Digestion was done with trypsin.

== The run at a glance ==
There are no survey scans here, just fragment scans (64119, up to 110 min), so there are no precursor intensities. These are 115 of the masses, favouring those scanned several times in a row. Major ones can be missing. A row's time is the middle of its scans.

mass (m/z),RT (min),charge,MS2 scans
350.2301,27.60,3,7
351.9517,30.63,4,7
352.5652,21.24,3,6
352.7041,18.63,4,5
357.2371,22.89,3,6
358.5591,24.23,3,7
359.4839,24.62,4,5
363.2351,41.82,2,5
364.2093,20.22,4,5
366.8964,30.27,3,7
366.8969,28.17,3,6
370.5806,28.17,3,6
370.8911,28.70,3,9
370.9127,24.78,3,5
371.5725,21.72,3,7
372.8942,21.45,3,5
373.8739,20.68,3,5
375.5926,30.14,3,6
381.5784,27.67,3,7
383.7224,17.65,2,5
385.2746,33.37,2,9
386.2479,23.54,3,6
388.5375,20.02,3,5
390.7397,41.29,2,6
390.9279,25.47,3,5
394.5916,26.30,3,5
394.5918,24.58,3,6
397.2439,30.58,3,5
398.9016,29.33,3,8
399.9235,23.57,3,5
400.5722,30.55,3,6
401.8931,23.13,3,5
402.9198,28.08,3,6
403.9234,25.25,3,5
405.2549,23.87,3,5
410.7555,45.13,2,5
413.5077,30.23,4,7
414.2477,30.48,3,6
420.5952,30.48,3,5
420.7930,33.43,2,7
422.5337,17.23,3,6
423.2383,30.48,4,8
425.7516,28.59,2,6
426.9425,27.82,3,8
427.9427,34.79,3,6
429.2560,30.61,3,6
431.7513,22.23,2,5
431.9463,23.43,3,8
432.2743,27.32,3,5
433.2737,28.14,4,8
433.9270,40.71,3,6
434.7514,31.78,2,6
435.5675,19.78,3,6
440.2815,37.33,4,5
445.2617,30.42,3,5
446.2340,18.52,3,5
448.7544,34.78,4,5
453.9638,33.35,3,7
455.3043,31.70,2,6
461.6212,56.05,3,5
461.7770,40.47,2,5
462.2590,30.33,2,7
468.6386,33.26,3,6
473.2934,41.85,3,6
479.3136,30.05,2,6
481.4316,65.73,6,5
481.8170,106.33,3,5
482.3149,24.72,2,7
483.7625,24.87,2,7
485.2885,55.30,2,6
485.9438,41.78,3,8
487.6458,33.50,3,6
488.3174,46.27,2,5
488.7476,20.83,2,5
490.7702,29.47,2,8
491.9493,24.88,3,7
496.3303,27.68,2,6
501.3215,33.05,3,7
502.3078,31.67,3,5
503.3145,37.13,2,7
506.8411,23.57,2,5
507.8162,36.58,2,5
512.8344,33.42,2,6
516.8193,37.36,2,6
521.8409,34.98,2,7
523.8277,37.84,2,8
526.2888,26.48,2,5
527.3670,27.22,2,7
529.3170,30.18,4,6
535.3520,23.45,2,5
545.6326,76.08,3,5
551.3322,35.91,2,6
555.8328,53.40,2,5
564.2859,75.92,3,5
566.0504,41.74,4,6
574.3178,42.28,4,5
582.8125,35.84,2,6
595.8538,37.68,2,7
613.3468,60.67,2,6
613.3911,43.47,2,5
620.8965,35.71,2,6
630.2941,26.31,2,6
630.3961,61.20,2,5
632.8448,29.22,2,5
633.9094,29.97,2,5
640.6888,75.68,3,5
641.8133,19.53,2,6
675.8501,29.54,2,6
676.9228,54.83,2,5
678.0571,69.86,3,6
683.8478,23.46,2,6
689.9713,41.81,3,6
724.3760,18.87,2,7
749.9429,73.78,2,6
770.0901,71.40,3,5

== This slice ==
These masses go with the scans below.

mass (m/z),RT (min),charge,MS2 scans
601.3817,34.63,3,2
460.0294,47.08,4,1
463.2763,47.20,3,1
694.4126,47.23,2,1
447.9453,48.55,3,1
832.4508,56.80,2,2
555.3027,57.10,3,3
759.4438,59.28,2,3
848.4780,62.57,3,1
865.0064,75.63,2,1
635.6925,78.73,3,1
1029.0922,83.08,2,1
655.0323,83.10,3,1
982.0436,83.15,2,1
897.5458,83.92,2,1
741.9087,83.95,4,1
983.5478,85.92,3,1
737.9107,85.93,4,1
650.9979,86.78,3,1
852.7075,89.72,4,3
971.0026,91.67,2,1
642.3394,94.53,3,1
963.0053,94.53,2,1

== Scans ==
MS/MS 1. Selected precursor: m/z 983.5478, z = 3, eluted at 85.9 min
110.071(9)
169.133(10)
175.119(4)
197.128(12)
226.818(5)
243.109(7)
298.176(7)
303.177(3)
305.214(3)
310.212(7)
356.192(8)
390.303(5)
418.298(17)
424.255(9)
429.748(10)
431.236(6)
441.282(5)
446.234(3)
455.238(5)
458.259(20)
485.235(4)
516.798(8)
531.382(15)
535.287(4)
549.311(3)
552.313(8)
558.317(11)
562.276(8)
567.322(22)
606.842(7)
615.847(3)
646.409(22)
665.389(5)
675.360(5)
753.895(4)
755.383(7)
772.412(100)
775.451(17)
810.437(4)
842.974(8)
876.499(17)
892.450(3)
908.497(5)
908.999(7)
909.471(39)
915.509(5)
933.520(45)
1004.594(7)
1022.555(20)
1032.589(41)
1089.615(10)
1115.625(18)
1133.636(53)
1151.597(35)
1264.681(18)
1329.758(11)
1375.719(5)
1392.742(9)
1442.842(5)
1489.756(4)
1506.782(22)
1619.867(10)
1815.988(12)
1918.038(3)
Peak identities: y1 (175.119), y2 (303.177), y3 (431.236), y4 (562.276), y5 (675.360), y6 (772.412), y7 (909.471), y7++ (455.238), y8 (1022.555), y9 (1151.597), y10 (1264.681), y11 (1392.742), y12 (1506.782), y12++ (753.895), y13 (1619.867), y13++ (810.437), y15 (1815.988), y15++ (908.497), b1 (418.298), b2 (531.382), b3 (646.409), b4 (775.451), b5 (876.499), b6 (933.520), b7 (1032.589), b8 (1133.636), b10 (1329.758), b11 (1442.842), y6-NH3 (755.383), y7-NH3 (892.450), y11-NH3 (1375.719), y12-NH3 (1489.756), b6-H2O (915.509), b8-H2O (1115.625), a1 (390.303), a7 (1004.594), int(PV-CO) (169.133), int(PV) (197.128), int(NQ) (243.109), int(VTP) (298.176), int(PVI) (310.212), int(INQ) (356.192), int(PVIN) (424.255), int(NQIE) (485.235), int(PVINQ) (552.313), immonium H (110.071), whole tag (305.214), y15++ M+1 (908.999)
ID: [+304.2071]-LIDETGVTPVINQIELHPLMQQR
Confidence in the match: 99%

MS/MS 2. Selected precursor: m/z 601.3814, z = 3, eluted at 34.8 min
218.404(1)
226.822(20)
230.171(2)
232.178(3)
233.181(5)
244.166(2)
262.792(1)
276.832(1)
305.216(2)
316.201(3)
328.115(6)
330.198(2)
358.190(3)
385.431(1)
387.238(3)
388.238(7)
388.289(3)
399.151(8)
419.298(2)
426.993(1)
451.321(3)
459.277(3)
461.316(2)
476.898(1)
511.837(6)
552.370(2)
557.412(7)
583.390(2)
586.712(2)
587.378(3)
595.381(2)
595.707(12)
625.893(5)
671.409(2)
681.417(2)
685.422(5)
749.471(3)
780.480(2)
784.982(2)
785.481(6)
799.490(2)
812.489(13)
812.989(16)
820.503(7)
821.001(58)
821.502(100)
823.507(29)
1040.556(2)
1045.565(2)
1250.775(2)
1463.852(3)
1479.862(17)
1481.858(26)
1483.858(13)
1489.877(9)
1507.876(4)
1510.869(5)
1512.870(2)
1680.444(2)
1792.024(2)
Peak identities: y1 (451.321), y2 (552.370), y3 (681.417), y4 (780.480), b1 (461.316), b3++ (511.837), b5 (1250.775), b5++ (625.893), precursor-H2O+++ (595.381), precursor-NH3+++ (595.707), whole tag (305.216)
ID: [+304.2071]-RK[+304.2071]EVETK[+304.2071]
Confidence in the match: 90%

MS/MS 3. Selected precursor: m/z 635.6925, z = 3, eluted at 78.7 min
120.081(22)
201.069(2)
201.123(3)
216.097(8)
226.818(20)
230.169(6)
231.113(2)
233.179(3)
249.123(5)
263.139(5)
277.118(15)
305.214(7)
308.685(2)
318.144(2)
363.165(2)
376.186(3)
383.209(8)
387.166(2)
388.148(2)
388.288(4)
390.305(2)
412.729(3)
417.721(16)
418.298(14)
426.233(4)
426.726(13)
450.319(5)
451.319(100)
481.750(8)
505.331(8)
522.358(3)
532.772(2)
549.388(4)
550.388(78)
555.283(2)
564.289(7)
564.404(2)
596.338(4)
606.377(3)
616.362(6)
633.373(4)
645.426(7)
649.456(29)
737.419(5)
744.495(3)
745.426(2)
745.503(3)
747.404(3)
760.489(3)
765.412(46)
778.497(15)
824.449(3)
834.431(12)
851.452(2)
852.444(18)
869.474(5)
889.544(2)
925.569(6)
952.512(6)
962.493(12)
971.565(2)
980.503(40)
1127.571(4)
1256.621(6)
Peak identities: y1 (451.319), y2 (550.388), y3 (649.456), y4 (778.497), y5 (925.569), b1 (418.298), b2 (505.331), b4 (765.412), b5 (852.444), b6 (980.503), b7 (1127.571), b8 (1256.621), y4-H2O (760.489), b3-H2O (616.362), b4-H2O (747.404), b5-H2O (834.431), b6-H2O (962.493), a1 (390.305), a3 (606.377), a4 (737.419), a5 (824.449), a6 (952.512), int(SQ) (216.097), int(FE-CO) (249.123), int(FE) (277.118), int(SQF) (363.165), int(FEV) (376.186), immonium F (120.081), whole tag (305.214)
ID: [+304.2071]-LSEMSQFEVVK[+304.2071]
Confidence in the match: 99%

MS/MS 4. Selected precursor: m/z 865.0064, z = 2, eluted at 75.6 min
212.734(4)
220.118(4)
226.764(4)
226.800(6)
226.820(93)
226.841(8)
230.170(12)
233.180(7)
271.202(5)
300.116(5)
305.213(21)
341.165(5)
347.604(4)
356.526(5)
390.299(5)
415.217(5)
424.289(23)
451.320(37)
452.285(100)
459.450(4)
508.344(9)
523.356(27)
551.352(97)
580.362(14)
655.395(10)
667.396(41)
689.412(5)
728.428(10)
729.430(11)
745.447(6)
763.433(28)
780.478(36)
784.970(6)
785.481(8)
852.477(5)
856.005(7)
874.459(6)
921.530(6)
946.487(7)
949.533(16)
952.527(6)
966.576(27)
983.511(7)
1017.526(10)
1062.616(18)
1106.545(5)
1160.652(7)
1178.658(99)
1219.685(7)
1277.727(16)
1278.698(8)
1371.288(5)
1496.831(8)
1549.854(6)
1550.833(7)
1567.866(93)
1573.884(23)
Peak identities: y1 (451.320), y2 (580.362), y3 (667.396), y4 (780.478), y6 (966.576), y8 (1178.658), y9 (1277.727), b1 (452.285), b2 (551.352), b4 (763.433), b6 (949.533), b7 (1062.616), b9 (1278.698), y8-H2O (1160.652), a1 (424.289), a2 (523.356), precursor-H2O++ (856.005), int(PDS) (300.116), int(DSVL) (415.217), whole tag (305.213)
ID: [+304.2071]-FVPDSVLSEK[+304.2071]
Confidence in the match: 99%

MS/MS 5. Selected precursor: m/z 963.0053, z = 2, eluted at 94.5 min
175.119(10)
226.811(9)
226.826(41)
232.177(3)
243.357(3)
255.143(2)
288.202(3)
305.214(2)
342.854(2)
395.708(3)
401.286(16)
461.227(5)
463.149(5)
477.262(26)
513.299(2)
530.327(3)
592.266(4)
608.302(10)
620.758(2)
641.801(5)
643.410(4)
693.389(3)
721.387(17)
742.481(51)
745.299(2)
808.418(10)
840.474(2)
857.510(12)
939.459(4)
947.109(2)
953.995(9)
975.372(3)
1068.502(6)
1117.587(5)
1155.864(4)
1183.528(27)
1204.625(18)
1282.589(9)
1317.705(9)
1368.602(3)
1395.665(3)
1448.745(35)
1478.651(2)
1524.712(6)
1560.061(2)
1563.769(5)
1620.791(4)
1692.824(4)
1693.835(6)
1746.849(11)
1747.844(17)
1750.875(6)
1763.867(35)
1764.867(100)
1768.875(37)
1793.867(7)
Peak identities: y1 (175.119), y2 (288.202), y3 (401.286), y4 (530.327), y5 (643.410), y6 (742.481), y7 (857.510), y9 (1117.587), y10 (1204.625), y11 (1317.705), y12 (1448.745), y13 (1563.769), b2 (477.262), b3 (608.302), b4 (721.387), b5 (808.418), b6 (939.459), b7 (1068.502), b8 (1183.528), b9 (1282.589), b10 (1395.665), b11 (1524.712), b13 (1750.875), y4-NH3 (513.299), y7-NH3 (840.474), a4 (693.389), precursor-H2O++ (953.995), int(SMED) (463.149), whole tag (305.214)
ID: [+304.2071]-GDMLSMEDVLEILR
Confidence in the match: 99%

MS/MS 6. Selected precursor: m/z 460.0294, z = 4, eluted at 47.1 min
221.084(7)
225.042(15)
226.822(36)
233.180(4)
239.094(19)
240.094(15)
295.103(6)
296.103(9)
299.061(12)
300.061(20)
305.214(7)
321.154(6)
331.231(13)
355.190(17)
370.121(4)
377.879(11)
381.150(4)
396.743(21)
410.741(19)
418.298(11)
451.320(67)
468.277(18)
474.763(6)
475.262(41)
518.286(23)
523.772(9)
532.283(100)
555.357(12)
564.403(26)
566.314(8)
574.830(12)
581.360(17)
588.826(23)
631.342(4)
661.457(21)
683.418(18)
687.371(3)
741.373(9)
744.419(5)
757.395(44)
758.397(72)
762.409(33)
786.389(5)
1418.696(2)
Peak identities: y1 (451.320), y2 (564.403), y3 (661.457), y3++ (331.231), b1 (418.298), b2 (555.357), b3 (683.418), b4++ (410.741), b5++ (475.262), b6++ (532.283), b6+++ (355.190), b7++ (588.826), b6-NH3++ (523.772), int(HEN) (381.150), whole tag (305.214)
ID: [+304.2071]-IHQHENIPLK[+304.2071]
Confidence in the match: 99%

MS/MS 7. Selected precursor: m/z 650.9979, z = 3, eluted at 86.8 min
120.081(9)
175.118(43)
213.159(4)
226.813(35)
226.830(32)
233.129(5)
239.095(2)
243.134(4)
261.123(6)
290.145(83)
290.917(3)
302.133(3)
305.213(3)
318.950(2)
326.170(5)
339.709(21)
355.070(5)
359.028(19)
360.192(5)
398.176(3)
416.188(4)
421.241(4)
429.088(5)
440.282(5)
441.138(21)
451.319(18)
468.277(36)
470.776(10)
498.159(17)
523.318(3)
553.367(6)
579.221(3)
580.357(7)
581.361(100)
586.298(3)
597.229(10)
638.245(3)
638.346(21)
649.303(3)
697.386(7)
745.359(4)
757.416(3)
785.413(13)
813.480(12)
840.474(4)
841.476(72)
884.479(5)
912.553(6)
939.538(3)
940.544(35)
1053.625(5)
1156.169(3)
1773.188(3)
Peak identities: y1 (175.118), y2 (290.145), y3 (441.138), y4 (498.159), y5 (597.229), b1 (468.277), b2 (581.361), b4 (841.476), b5 (940.544), b6 (1053.625), y5-H2O (579.221), a1 (440.282), a2 (553.367), a4 (813.480), a5 (912.553), int(VI) (213.159), int(PY-CO) (233.129), int(IE) (243.134), int(PY) (261.123), int(ETA) (302.133), int(PYV) (360.192), whole tag (305.213)
ID: [+304.2071]-YIPYVIETAVGC[+47.9847]DR
Confidence in the match: 90%

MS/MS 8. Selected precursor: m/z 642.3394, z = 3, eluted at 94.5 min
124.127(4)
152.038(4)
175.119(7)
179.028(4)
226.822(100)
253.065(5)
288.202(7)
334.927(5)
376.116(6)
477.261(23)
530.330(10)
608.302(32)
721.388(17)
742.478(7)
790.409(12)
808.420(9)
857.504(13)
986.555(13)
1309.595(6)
The same neutral mass as scan 5, in a different charge state and at about the same time. The peaks in common include that scan's b3, b4, b5, y1, y2, y4, y6 and y7.
Peak identities: y1 (175.119), y2 (288.202), y4 (530.330), y6 (742.478), y7 (857.504), y8 (986.555), b2 (477.261), b3 (608.302), b4 (721.388), b5 (808.420), b5-H2O (790.409), int(MED) (376.116)
ID: [+304.2071]-GDMLSMEDVLEILR
Confidence in the match: 99%

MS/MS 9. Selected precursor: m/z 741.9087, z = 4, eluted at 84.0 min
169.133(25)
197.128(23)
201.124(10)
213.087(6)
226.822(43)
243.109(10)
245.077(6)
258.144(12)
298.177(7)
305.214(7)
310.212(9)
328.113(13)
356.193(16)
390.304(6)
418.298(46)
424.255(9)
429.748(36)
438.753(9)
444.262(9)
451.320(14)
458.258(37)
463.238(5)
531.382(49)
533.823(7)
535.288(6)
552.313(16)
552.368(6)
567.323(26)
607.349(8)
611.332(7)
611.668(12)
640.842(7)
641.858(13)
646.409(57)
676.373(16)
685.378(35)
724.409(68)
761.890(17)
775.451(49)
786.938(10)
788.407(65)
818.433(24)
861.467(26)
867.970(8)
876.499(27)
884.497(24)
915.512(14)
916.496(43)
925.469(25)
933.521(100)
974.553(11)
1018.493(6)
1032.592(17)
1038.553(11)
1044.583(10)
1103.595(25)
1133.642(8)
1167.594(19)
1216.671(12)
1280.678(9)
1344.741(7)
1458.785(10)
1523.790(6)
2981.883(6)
Against scan 1, the neutral mass is about 15.98 Da heavier. The peaks in common include scan 1's b1, b2, b3, b4, b5, b6, b7 and b8. Moved by the same mass, divided by the ion's charge: that scan's y6 to 788.407, y7 to 925.469, y7++ to 463.238, y8 to 1038.553, y9 to 1167.594.
Peak identities: y6 (788.407), y7 (925.469), y7++ (463.238), y8 (1038.553), y9 (1167.594), y10 (1280.678), y10++ (640.842), y12++ (761.890), y13++ (818.433), y14++ (867.970), y15++ (916.496), y15+++ (611.332), b1 (418.298), b2 (531.382), b3 (646.409), b4 (775.451), b5 (876.499), b6 (933.521), b7 (1032.592), b8 (1133.642), y6-CH4SO (724.409), y7-CH4SO (861.467), y8-CH4SO (974.553), y9-CH4SO (1103.595), y11-CH4SO (1344.741), y12-CH4SO (1458.785), y15-CH4SO++ (884.497), b6-H2O (915.512), a1 (390.304), int(PV-CO) (169.133), int(PV) (197.128), int(VT) (201.124), int(NQ) (243.109), int(DE) (245.077), int(TGV) (258.144), int(VTP) (298.177), int(PVI) (310.212), int(INQ) (356.193), int(PVIN) (424.255), int(PVINQ) (552.313), whole tag (305.214), y15+++ M+1 (611.668)
ID: [+304.2071]-LIDETGVTPVINQIELHPLM[+15.9949]QQR
Confidence in the match: 99%

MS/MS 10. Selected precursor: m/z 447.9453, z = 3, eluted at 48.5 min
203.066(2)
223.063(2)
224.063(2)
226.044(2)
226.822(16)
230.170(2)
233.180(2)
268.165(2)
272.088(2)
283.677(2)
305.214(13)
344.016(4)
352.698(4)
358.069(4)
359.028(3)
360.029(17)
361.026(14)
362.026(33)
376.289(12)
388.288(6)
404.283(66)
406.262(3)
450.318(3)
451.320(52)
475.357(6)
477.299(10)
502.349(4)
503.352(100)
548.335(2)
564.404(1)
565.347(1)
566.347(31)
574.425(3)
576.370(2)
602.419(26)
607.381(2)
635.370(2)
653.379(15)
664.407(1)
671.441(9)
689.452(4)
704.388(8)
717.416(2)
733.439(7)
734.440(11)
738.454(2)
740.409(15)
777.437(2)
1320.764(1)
Peak identities: y1 (451.320), y2 (566.347), y2++ (283.677), y3 (653.379), y4 (740.409), b1 (404.283), b2 (503.352), b3 (602.419), b4 (689.452), y2-H2O (548.335), y3-H2O (635.370), b4-H2O (671.441), a1 (376.289), a2 (475.357), a3 (574.425), int(SD) (203.066), whole tag (305.214)
ID: [+304.2071]-VVVSSDK[+304.2071]
Confidence in the match: 99%

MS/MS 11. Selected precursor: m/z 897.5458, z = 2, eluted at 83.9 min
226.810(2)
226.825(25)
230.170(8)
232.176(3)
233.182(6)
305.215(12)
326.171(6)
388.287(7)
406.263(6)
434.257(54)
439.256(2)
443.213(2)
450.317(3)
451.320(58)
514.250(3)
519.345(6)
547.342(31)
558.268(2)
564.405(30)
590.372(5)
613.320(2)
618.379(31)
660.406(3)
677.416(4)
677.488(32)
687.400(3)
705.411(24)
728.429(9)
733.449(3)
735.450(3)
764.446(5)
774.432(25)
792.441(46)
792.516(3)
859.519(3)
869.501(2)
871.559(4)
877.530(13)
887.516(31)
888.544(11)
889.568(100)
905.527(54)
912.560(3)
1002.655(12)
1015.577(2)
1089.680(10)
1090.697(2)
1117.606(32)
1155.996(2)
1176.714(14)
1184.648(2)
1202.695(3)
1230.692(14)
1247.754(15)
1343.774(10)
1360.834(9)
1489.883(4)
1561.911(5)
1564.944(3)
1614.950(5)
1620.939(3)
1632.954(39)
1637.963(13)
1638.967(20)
Peak identities: y1 (451.320), y2 (564.405), y3 (677.488), y4 (792.516), y5 (889.568), y6 (1002.655), y7 (1089.680), y8 (1176.714), y9 (1247.754), y10 (1360.834), b1 (434.257), b2 (547.342), b3 (618.379), b4 (705.411), b5 (792.441), b6 (905.527), b8 (1117.606), b9 (1230.692), b10 (1343.774), y5-H2O (871.559), b4-H2O (687.400), b5-H2O (774.432), b6-H2O (887.516), a1 (406.263), a2 (519.345), a4 (677.416), a5 (764.446), a6 (877.530), a9 (1202.695), precursor-H2O++ (888.544), int(LPD) (326.171), int(LPDI) (439.256), whole tag (305.215)
ID: [+304.2071]-EIASSLPDILK[+304.2071]
Confidence in the match: 99%

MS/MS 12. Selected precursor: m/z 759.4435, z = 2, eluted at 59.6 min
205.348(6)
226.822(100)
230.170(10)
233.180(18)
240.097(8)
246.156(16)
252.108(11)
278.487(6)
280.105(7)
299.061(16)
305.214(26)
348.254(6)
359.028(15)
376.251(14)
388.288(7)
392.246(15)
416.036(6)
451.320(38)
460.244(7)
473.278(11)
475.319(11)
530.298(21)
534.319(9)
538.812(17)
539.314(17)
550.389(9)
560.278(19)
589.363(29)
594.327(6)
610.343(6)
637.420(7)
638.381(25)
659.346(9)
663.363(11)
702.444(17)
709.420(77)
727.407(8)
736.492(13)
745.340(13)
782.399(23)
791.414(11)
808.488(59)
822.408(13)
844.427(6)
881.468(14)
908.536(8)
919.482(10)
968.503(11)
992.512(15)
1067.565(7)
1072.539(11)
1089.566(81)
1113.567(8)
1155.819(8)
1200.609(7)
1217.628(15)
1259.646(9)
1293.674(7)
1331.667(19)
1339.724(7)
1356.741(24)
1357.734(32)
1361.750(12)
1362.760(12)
Peak identities: y1 (451.320), y2 (550.389), y3 (637.420), y4 (736.492), y6 (908.536), b1 (392.246), b2 (539.314), b5 (782.399), b6 (881.468), b7 (968.503), b8 (1067.565), whole tag (305.214)
ID: [+304.2071]-SFAGDVSVK[+304.2071]
Confidence in the match: 99%

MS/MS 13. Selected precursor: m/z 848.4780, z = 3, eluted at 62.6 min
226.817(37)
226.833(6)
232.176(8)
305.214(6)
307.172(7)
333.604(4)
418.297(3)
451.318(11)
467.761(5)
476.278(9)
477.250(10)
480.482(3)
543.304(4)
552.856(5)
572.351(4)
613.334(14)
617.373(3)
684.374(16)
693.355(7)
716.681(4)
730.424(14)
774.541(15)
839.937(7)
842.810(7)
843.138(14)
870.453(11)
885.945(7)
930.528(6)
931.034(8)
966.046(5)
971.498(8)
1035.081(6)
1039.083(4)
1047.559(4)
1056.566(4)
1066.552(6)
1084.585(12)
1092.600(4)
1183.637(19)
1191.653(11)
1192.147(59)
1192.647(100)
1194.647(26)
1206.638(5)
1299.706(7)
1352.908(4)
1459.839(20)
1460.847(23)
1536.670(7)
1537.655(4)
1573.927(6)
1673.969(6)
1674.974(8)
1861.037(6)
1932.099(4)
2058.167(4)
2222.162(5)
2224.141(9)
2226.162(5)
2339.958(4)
Peak identities: y1 (451.318), y4 (774.541), y7++ (552.856), y8++ (617.373), y10 (1459.839), y10++ (730.424), y12 (1673.969), y13++ (930.528), y14++ (966.046), b2 (476.278), b3 (613.334), b3++ (307.172), b4 (684.374), b5 (870.453), b6 (971.498), b7 (1084.585), b6-H2O++ (477.250), whole tag (305.214), y13++ M+1 (931.034), y10 M+1 (1460.847), y12 M+1 (1674.974)
ID: [+304.2071]-GNHAWTLPEESSRPIIK[+304.2071]
Confidence in the match: 99%

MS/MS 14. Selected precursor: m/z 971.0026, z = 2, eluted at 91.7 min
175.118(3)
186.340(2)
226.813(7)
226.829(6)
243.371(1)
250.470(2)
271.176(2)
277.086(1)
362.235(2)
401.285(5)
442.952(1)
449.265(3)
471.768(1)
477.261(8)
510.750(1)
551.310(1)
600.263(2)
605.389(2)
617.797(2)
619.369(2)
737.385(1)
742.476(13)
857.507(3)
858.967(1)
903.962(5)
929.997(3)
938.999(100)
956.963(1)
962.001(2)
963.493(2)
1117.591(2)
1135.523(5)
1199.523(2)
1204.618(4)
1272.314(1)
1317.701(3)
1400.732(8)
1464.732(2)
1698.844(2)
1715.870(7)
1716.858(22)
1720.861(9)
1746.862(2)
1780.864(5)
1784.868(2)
Relative to scan 8, this peptide measures about 15.99 Da heavier. Shared peaks include scan 8's b2, y1, y6 and y7. Moved by the same mass: scan 8's b4 to 737.385.
Peak identities: y1 (175.118), y3 (401.285), y6 (742.476), y7 (857.507), y9 (1117.591), y10 (1204.618), y11 (1317.701), y12 (1464.732), b1 (362.235), b2 (477.261), b4 (737.385), b8 (1199.523), y2-NH3 (271.176), y12-CH4SO (1400.732), b8-CH4SO (1135.523), a2 (449.265), precursor-CH4SO++ (938.999), precursor-H2O++ (962.001)
ID: [+304.2071]-GDM[+15.9949]LSMEDVLEILR
Confidence in the match: 99%

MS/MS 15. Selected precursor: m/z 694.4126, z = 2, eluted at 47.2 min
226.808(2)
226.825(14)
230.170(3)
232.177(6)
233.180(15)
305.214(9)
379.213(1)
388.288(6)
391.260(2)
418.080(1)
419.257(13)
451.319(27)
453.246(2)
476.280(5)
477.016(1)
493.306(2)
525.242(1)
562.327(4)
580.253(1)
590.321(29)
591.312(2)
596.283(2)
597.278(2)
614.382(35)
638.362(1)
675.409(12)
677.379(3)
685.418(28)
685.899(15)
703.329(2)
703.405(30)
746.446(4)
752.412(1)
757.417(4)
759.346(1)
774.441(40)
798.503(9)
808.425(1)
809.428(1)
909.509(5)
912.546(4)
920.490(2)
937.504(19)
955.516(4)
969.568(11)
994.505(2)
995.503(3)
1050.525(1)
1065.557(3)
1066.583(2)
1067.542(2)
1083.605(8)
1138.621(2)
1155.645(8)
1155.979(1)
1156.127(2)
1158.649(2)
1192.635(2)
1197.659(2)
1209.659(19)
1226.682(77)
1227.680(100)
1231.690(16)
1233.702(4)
Peak identities: y1 (451.319), y2 (614.382), y3 (685.418), y4 (798.503), y5 (912.546), y6 (969.568), b1 (419.257), b2 (476.280), b3 (590.321), b4 (703.405), b5 (774.441), b6 (937.504), b5-NH3 (757.417), a1 (391.260), a3 (562.327), a4 (675.409), a5 (746.446), a6 (909.509), precursor-NH3++ (685.899), whole tag (305.214)
ID: [+304.2071]-NGNLAYK[+304.2071]
Confidence in the match: 99%

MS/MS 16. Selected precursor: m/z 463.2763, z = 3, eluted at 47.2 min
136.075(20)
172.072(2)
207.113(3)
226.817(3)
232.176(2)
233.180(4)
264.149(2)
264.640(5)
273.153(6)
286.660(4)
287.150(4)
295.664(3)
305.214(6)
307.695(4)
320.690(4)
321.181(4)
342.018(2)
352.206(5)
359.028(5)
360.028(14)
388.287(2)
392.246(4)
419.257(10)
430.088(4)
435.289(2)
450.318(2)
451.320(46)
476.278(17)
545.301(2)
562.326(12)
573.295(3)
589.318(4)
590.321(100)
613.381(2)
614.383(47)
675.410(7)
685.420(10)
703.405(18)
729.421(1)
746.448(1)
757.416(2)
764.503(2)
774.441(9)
The same neutral mass as scan 15, at another charge and at about the same time. Shared peaks include that scan's b1, b2, b3, b4, b5, y1, y2 and y3.
Peak identities: y1 (451.320), y2 (614.383), y2++ (307.695), y3 (685.420), b1 (419.257), b2 (476.278), b3 (590.321), b4 (703.405), b5 (774.441), b3-NH3 (573.295), b5-NH3 (757.416), a3 (562.326), a4 (675.410), a5 (746.448), int(GN) (172.072), immonium Y (136.075), whole tag (305.214)
ID: [+304.2071]-NGNLAYK[+304.2071]
Confidence in the match: 99%

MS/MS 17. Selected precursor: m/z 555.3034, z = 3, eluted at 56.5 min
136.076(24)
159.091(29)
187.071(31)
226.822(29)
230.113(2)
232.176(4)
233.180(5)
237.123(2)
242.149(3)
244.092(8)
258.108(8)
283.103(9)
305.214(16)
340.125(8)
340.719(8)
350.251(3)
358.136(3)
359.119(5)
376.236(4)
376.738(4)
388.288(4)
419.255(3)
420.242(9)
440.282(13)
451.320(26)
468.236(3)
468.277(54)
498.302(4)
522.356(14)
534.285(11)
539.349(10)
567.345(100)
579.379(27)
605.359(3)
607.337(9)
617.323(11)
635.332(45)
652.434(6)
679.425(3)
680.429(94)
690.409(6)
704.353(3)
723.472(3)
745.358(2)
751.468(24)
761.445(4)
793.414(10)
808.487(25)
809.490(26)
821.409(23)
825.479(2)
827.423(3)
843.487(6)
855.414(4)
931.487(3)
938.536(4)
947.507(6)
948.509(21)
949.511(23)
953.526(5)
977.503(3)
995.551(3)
Peak identities: y1 (451.320), y2 (522.356), y3 (579.379), y4 (680.429), y4++ (340.719), y5 (843.487), b1 (420.242), b2 (534.285), b3 (635.332), b4 (821.409), y5-H2O (825.479), b3-H2O (617.323), a3 (607.337), a4 (793.414), int(TGA) (230.113), immonium Y (136.076), immonium W (159.091), whole tag (305.214)
ID: [+304.2071]-DNTWYTGAK[+304.2071]
Confidence in the match: 99%

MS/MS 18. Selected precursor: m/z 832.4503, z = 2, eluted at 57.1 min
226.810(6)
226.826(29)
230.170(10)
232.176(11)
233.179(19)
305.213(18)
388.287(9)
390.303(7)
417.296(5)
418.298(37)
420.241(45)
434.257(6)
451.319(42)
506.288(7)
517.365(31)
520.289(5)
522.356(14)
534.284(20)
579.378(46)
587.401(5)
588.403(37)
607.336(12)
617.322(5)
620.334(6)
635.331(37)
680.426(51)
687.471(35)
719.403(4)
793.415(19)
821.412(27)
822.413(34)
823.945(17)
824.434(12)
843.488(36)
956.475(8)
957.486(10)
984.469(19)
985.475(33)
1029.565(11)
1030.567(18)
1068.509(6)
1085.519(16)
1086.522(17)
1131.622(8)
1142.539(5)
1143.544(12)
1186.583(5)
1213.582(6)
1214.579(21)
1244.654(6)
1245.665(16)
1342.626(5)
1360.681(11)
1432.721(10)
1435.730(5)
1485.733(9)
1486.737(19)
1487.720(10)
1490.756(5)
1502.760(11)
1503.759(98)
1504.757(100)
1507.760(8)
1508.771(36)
Same neutral mass as scan 17, at another charge. Recurring here: that scan's b2, b3, b4, y1, y2, y3, y4 and y5.
Peak identities: y1 (451.319), y2 (522.356), y3 (579.378), y4 (680.426), y5 (843.488), y6 (1029.565), y8 (1244.654), b1 (420.241), b2 (534.284), b3 (635.331), b4 (821.412), b5 (984.469), b6 (1085.519), b7 (1142.539), b8 (1213.582), b3-H2O (617.322), a2 (506.288), a3 (607.336), a4 (793.415), a5 (956.475), precursor-NH3++ (823.945), whole tag (305.213), b6 M+1 (1086.522)
ID: [+304.2071]-DNTWYTGAK[+304.2071]
Confidence in the match: 99%

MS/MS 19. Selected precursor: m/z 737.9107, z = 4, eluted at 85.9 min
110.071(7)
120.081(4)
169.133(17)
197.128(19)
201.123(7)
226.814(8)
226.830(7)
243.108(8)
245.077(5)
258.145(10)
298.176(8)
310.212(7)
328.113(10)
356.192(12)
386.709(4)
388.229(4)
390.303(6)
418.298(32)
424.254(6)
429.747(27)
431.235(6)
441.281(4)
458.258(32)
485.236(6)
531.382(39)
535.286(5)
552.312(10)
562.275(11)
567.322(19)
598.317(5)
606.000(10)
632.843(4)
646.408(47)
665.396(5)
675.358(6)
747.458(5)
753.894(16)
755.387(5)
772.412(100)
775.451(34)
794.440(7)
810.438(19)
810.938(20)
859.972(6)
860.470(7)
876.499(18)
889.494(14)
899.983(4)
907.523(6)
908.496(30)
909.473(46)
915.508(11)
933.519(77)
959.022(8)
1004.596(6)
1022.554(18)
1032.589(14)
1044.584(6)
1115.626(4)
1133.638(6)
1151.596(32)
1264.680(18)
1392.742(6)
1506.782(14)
Same neutral mass as scan 1, in a different charge state and at about the same time. The peaks in common include that scan's y8, y9, y10, y11, y12, y12++, y13++ and y15++.
Peak identities: y3 (431.235), y4 (562.275), y5 (675.358), y6 (772.412), y6++ (386.709), y7 (909.473), y8 (1022.554), y9 (1151.596), y10 (1264.680), y10++ (632.843), y11 (1392.742), y12 (1506.782), y12++ (753.894), y13++ (810.438), y14++ (859.972), y15++ (908.496), y15+++ (606.000), y16++ (959.022), b1 (418.298), b2 (531.382), b3 (646.408), b4 (775.451), b5 (876.499), b6 (933.519), b7 (1032.589), b8 (1133.638), y6-NH3 (755.387), y15-NH3++ (899.983), b6-H2O (915.508), b8-H2O (1115.626), a1 (390.303), a4 (747.458), a7 (1004.596), int(PV-CO) (169.133), int(PV) (197.128), int(VT) (201.123), int(NQ) (243.108), int(DE) (245.077), int(TGV) (258.145), int(VTP) (298.176), int(PVI) (310.212), int(INQ) (356.192), int(PVIN) (424.254), int(NQIE) (485.236), int(PVINQ) (552.312), int(PVINQI) (665.396), immonium H (110.071), y13++ M+1 (810.938), y14++ M+1 (860.470)
ID: [+304.2071]-LIDETGVTPVINQIELHPLMQQR
Confidence in the match: 99%

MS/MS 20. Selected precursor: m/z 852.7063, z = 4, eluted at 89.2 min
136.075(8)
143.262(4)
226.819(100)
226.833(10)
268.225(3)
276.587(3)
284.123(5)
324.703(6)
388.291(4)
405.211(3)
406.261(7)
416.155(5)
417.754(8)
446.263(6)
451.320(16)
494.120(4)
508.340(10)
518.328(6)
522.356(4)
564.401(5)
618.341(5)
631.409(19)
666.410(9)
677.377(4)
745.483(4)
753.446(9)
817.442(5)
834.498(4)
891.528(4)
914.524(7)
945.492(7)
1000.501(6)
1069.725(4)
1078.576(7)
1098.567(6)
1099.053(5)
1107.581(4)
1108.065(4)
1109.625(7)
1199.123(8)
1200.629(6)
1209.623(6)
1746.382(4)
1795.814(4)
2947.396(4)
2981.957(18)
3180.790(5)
Peak identities: y1 (451.320), y2 (508.340), y4 (666.410), y6 (834.498), y6++ (417.754), y7 (891.528), y7++ (446.263), b1 (406.261), b3 (618.341), b5 (817.442), b6 (945.492), b15++ (1000.501), b17++ (1107.581), b19++ (1209.623), y4-H2O++ (324.703), b17-H2O++ (1098.567), b17-NH3++ (1099.053), b19-H2O++ (1200.629), int(QYI) (405.211), immonium Y (136.075)
ID: [+304.2071]-TPN[+0.9840]QAQYIANILDHDITFGVGPAGTGK[+304.2071]
Confidence in the match: 85%

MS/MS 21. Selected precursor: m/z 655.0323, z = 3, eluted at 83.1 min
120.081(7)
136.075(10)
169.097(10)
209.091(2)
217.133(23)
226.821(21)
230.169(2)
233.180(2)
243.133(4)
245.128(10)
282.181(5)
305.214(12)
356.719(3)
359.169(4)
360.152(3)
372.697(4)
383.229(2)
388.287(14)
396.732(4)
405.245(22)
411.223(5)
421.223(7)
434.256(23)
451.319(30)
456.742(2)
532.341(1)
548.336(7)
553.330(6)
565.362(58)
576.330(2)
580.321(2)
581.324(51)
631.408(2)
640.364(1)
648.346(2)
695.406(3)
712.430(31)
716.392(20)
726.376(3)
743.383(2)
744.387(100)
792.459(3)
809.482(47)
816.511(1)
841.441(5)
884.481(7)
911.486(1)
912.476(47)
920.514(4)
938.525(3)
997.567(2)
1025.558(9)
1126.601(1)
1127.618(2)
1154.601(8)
Peak identities: y1 (451.319), y2 (565.362), y3 (712.430), y3++ (356.719), y4 (809.482), y4++ (405.245), y5 (938.525), b1 (434.256), b2 (581.324), b3 (744.387), b4 (841.441), b5 (912.476), b6 (1025.558), b7 (1154.601), y2-NH3 (548.336), y3-NH3 (695.406), y4-NH3 (792.459), y4-NH3++ (396.732), y5-H2O (920.514), b3-H2O (726.376), a2 (553.330), a3 (716.392), a5 (884.481), a6 (997.567), a7 (1126.601), int(PA) (169.097), int(PF-CO) (217.133), int(LE) (243.133), int(PF) (245.128), int(PAL) (282.181), int(PFN) (359.169), int(PALE) (411.223), immonium F (120.081), immonium Y (136.075), whole tag (305.214)
ID: [+304.2071]-EFYPALEPFNK[+304.2071]
Confidence in the match: 99%

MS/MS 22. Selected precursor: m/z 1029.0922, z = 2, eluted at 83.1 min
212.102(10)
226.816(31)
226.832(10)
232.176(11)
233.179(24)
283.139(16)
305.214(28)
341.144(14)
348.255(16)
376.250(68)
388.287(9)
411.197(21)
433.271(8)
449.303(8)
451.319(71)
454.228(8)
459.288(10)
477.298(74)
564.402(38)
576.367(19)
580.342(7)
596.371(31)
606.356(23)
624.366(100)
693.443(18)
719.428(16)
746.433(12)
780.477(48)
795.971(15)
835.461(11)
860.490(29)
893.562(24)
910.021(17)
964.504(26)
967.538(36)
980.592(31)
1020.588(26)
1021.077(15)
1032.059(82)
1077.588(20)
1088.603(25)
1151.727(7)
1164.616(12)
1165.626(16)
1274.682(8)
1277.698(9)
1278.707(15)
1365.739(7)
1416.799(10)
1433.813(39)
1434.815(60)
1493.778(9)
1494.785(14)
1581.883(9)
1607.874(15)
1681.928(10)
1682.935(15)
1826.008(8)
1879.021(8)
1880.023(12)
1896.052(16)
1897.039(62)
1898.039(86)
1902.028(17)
Peak identities: y1 (451.319), y2 (564.402), y3 (693.443), y4 (780.477), y5 (893.562), y6 (980.592), y10 (1433.813), y12 (1681.928), b1 (376.250), b2 (477.298), b3 (624.366), b5 (835.461), b6 (964.504), b7 (1077.588), b8 (1164.616), b9 (1277.698), b11 (1493.778), y10-NH3 (1416.799), b2-H2O (459.288), b3-H2O (606.356), a1 (348.255), a2 (449.303), a3 (596.371), int(PN) (212.102), int(PNE) (341.144), int(PNEL) (454.228), whole tag (305.214), b8 M+1 (1165.626), y10 M+1 (1434.815), b11 M+1 (1494.785), y12 M+1 (1682.935)
ID: [+304.2071]-ATFPNELSLSELK[+304.2071]
Confidence in the match: 99%

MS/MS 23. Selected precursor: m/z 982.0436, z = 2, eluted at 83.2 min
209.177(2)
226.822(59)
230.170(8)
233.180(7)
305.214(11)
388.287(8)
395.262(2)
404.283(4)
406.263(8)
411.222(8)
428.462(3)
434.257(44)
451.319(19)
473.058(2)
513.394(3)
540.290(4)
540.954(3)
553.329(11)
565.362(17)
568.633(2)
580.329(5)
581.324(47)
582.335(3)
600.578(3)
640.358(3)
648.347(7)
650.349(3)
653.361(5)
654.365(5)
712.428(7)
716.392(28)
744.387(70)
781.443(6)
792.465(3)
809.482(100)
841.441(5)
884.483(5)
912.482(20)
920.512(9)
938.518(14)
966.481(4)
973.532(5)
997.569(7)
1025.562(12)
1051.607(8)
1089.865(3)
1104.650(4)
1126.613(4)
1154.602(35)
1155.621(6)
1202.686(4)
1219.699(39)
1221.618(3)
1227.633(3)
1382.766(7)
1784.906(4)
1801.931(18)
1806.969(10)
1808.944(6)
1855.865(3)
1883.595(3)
The same neutral mass as scan 21, in a different charge state and at about the same time. Shared peaks include that scan's b5, b6, b7, y1, y2, y3, y4 and y5.
Peak identities: y1 (451.319), y2 (565.362), y3 (712.428), y4 (809.482), y5 (938.518), y6 (1051.607), y8 (1219.699), y9 (1382.766), b1 (434.257), b2 (581.324), b3 (744.387), b4 (841.441), b5 (912.482), b6 (1025.562), b7 (1154.602), y5-H2O (920.512), a1 (406.263), a2 (553.329), a3 (716.392), a5 (884.483), a6 (997.569), a7 (1126.613), precursor-NH3++ (973.532), int(PALE) (411.222), whole tag (305.214)
ID: [+304.2071]-EFYPALEPFNK[+304.2071]
Confidence in the match: 99%

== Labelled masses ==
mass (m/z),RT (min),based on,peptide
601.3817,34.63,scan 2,[+304.2071]-RK[+304.2071]EVETK[+304.2071]
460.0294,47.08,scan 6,[+304.2071]-IHQHENIPLK[+304.2071]
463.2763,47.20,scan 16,[+304.2071]-NGNLAYK[+304.2071]
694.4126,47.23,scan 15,[+304.2071]-NGNLAYK[+304.2071]
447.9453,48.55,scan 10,[+304.2071]-VVVSSDK[+304.2071]
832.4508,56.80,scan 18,[+304.2071]-DNTWYTGAK[+304.2071]
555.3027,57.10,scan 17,[+304.2071]-DNTWYTGAK[+304.2071]
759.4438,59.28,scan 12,[+304.2071]-SFAGDVSVK[+304.2071]
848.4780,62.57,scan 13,[+304.2071]-GNHAWTLPEESSRPIIK[+304.2071]
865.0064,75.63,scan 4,[+304.2071]-FVPDSVLSEK[+304.2071]
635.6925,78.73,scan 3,[+304.2071]-LSEMSQFEVVK[+304.2071]
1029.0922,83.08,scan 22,[+304.2071]-ATFPNELSLSELK[+304.2071]
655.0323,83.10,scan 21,[+304.2071]-EFYPALEPFNK[+304.2071]
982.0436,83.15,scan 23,[+304.2071]-EFYPALEPFNK[+304.2071]
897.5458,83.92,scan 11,[+304.2071]-EIASSLPDILK[+304.2071]
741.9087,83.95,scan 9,[+304.2071]-LIDETGVTPVINQIELHPLM[+15.9949]QQR
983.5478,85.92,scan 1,[+304.2071]-LIDETGVTPVINQIELHPLMQQR
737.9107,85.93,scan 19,[+304.2071]-LIDETGVTPVINQIELHPLMQQR
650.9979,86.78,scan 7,[+304.2071]-YIPYVIETAVGC[+47.9847]DR
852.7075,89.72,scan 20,[+304.2071]-TPN[+0.9840]QAQYIANILDHDITFGVGPAGTGK[+304.2071]
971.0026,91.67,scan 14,[+304.2071]-GDM[+15.9949]LSMEDVLEILR
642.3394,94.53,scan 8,[+304.2071]-GDMLSMEDVLEILR
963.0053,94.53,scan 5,[+304.2071]-GDMLSMEDVLEILR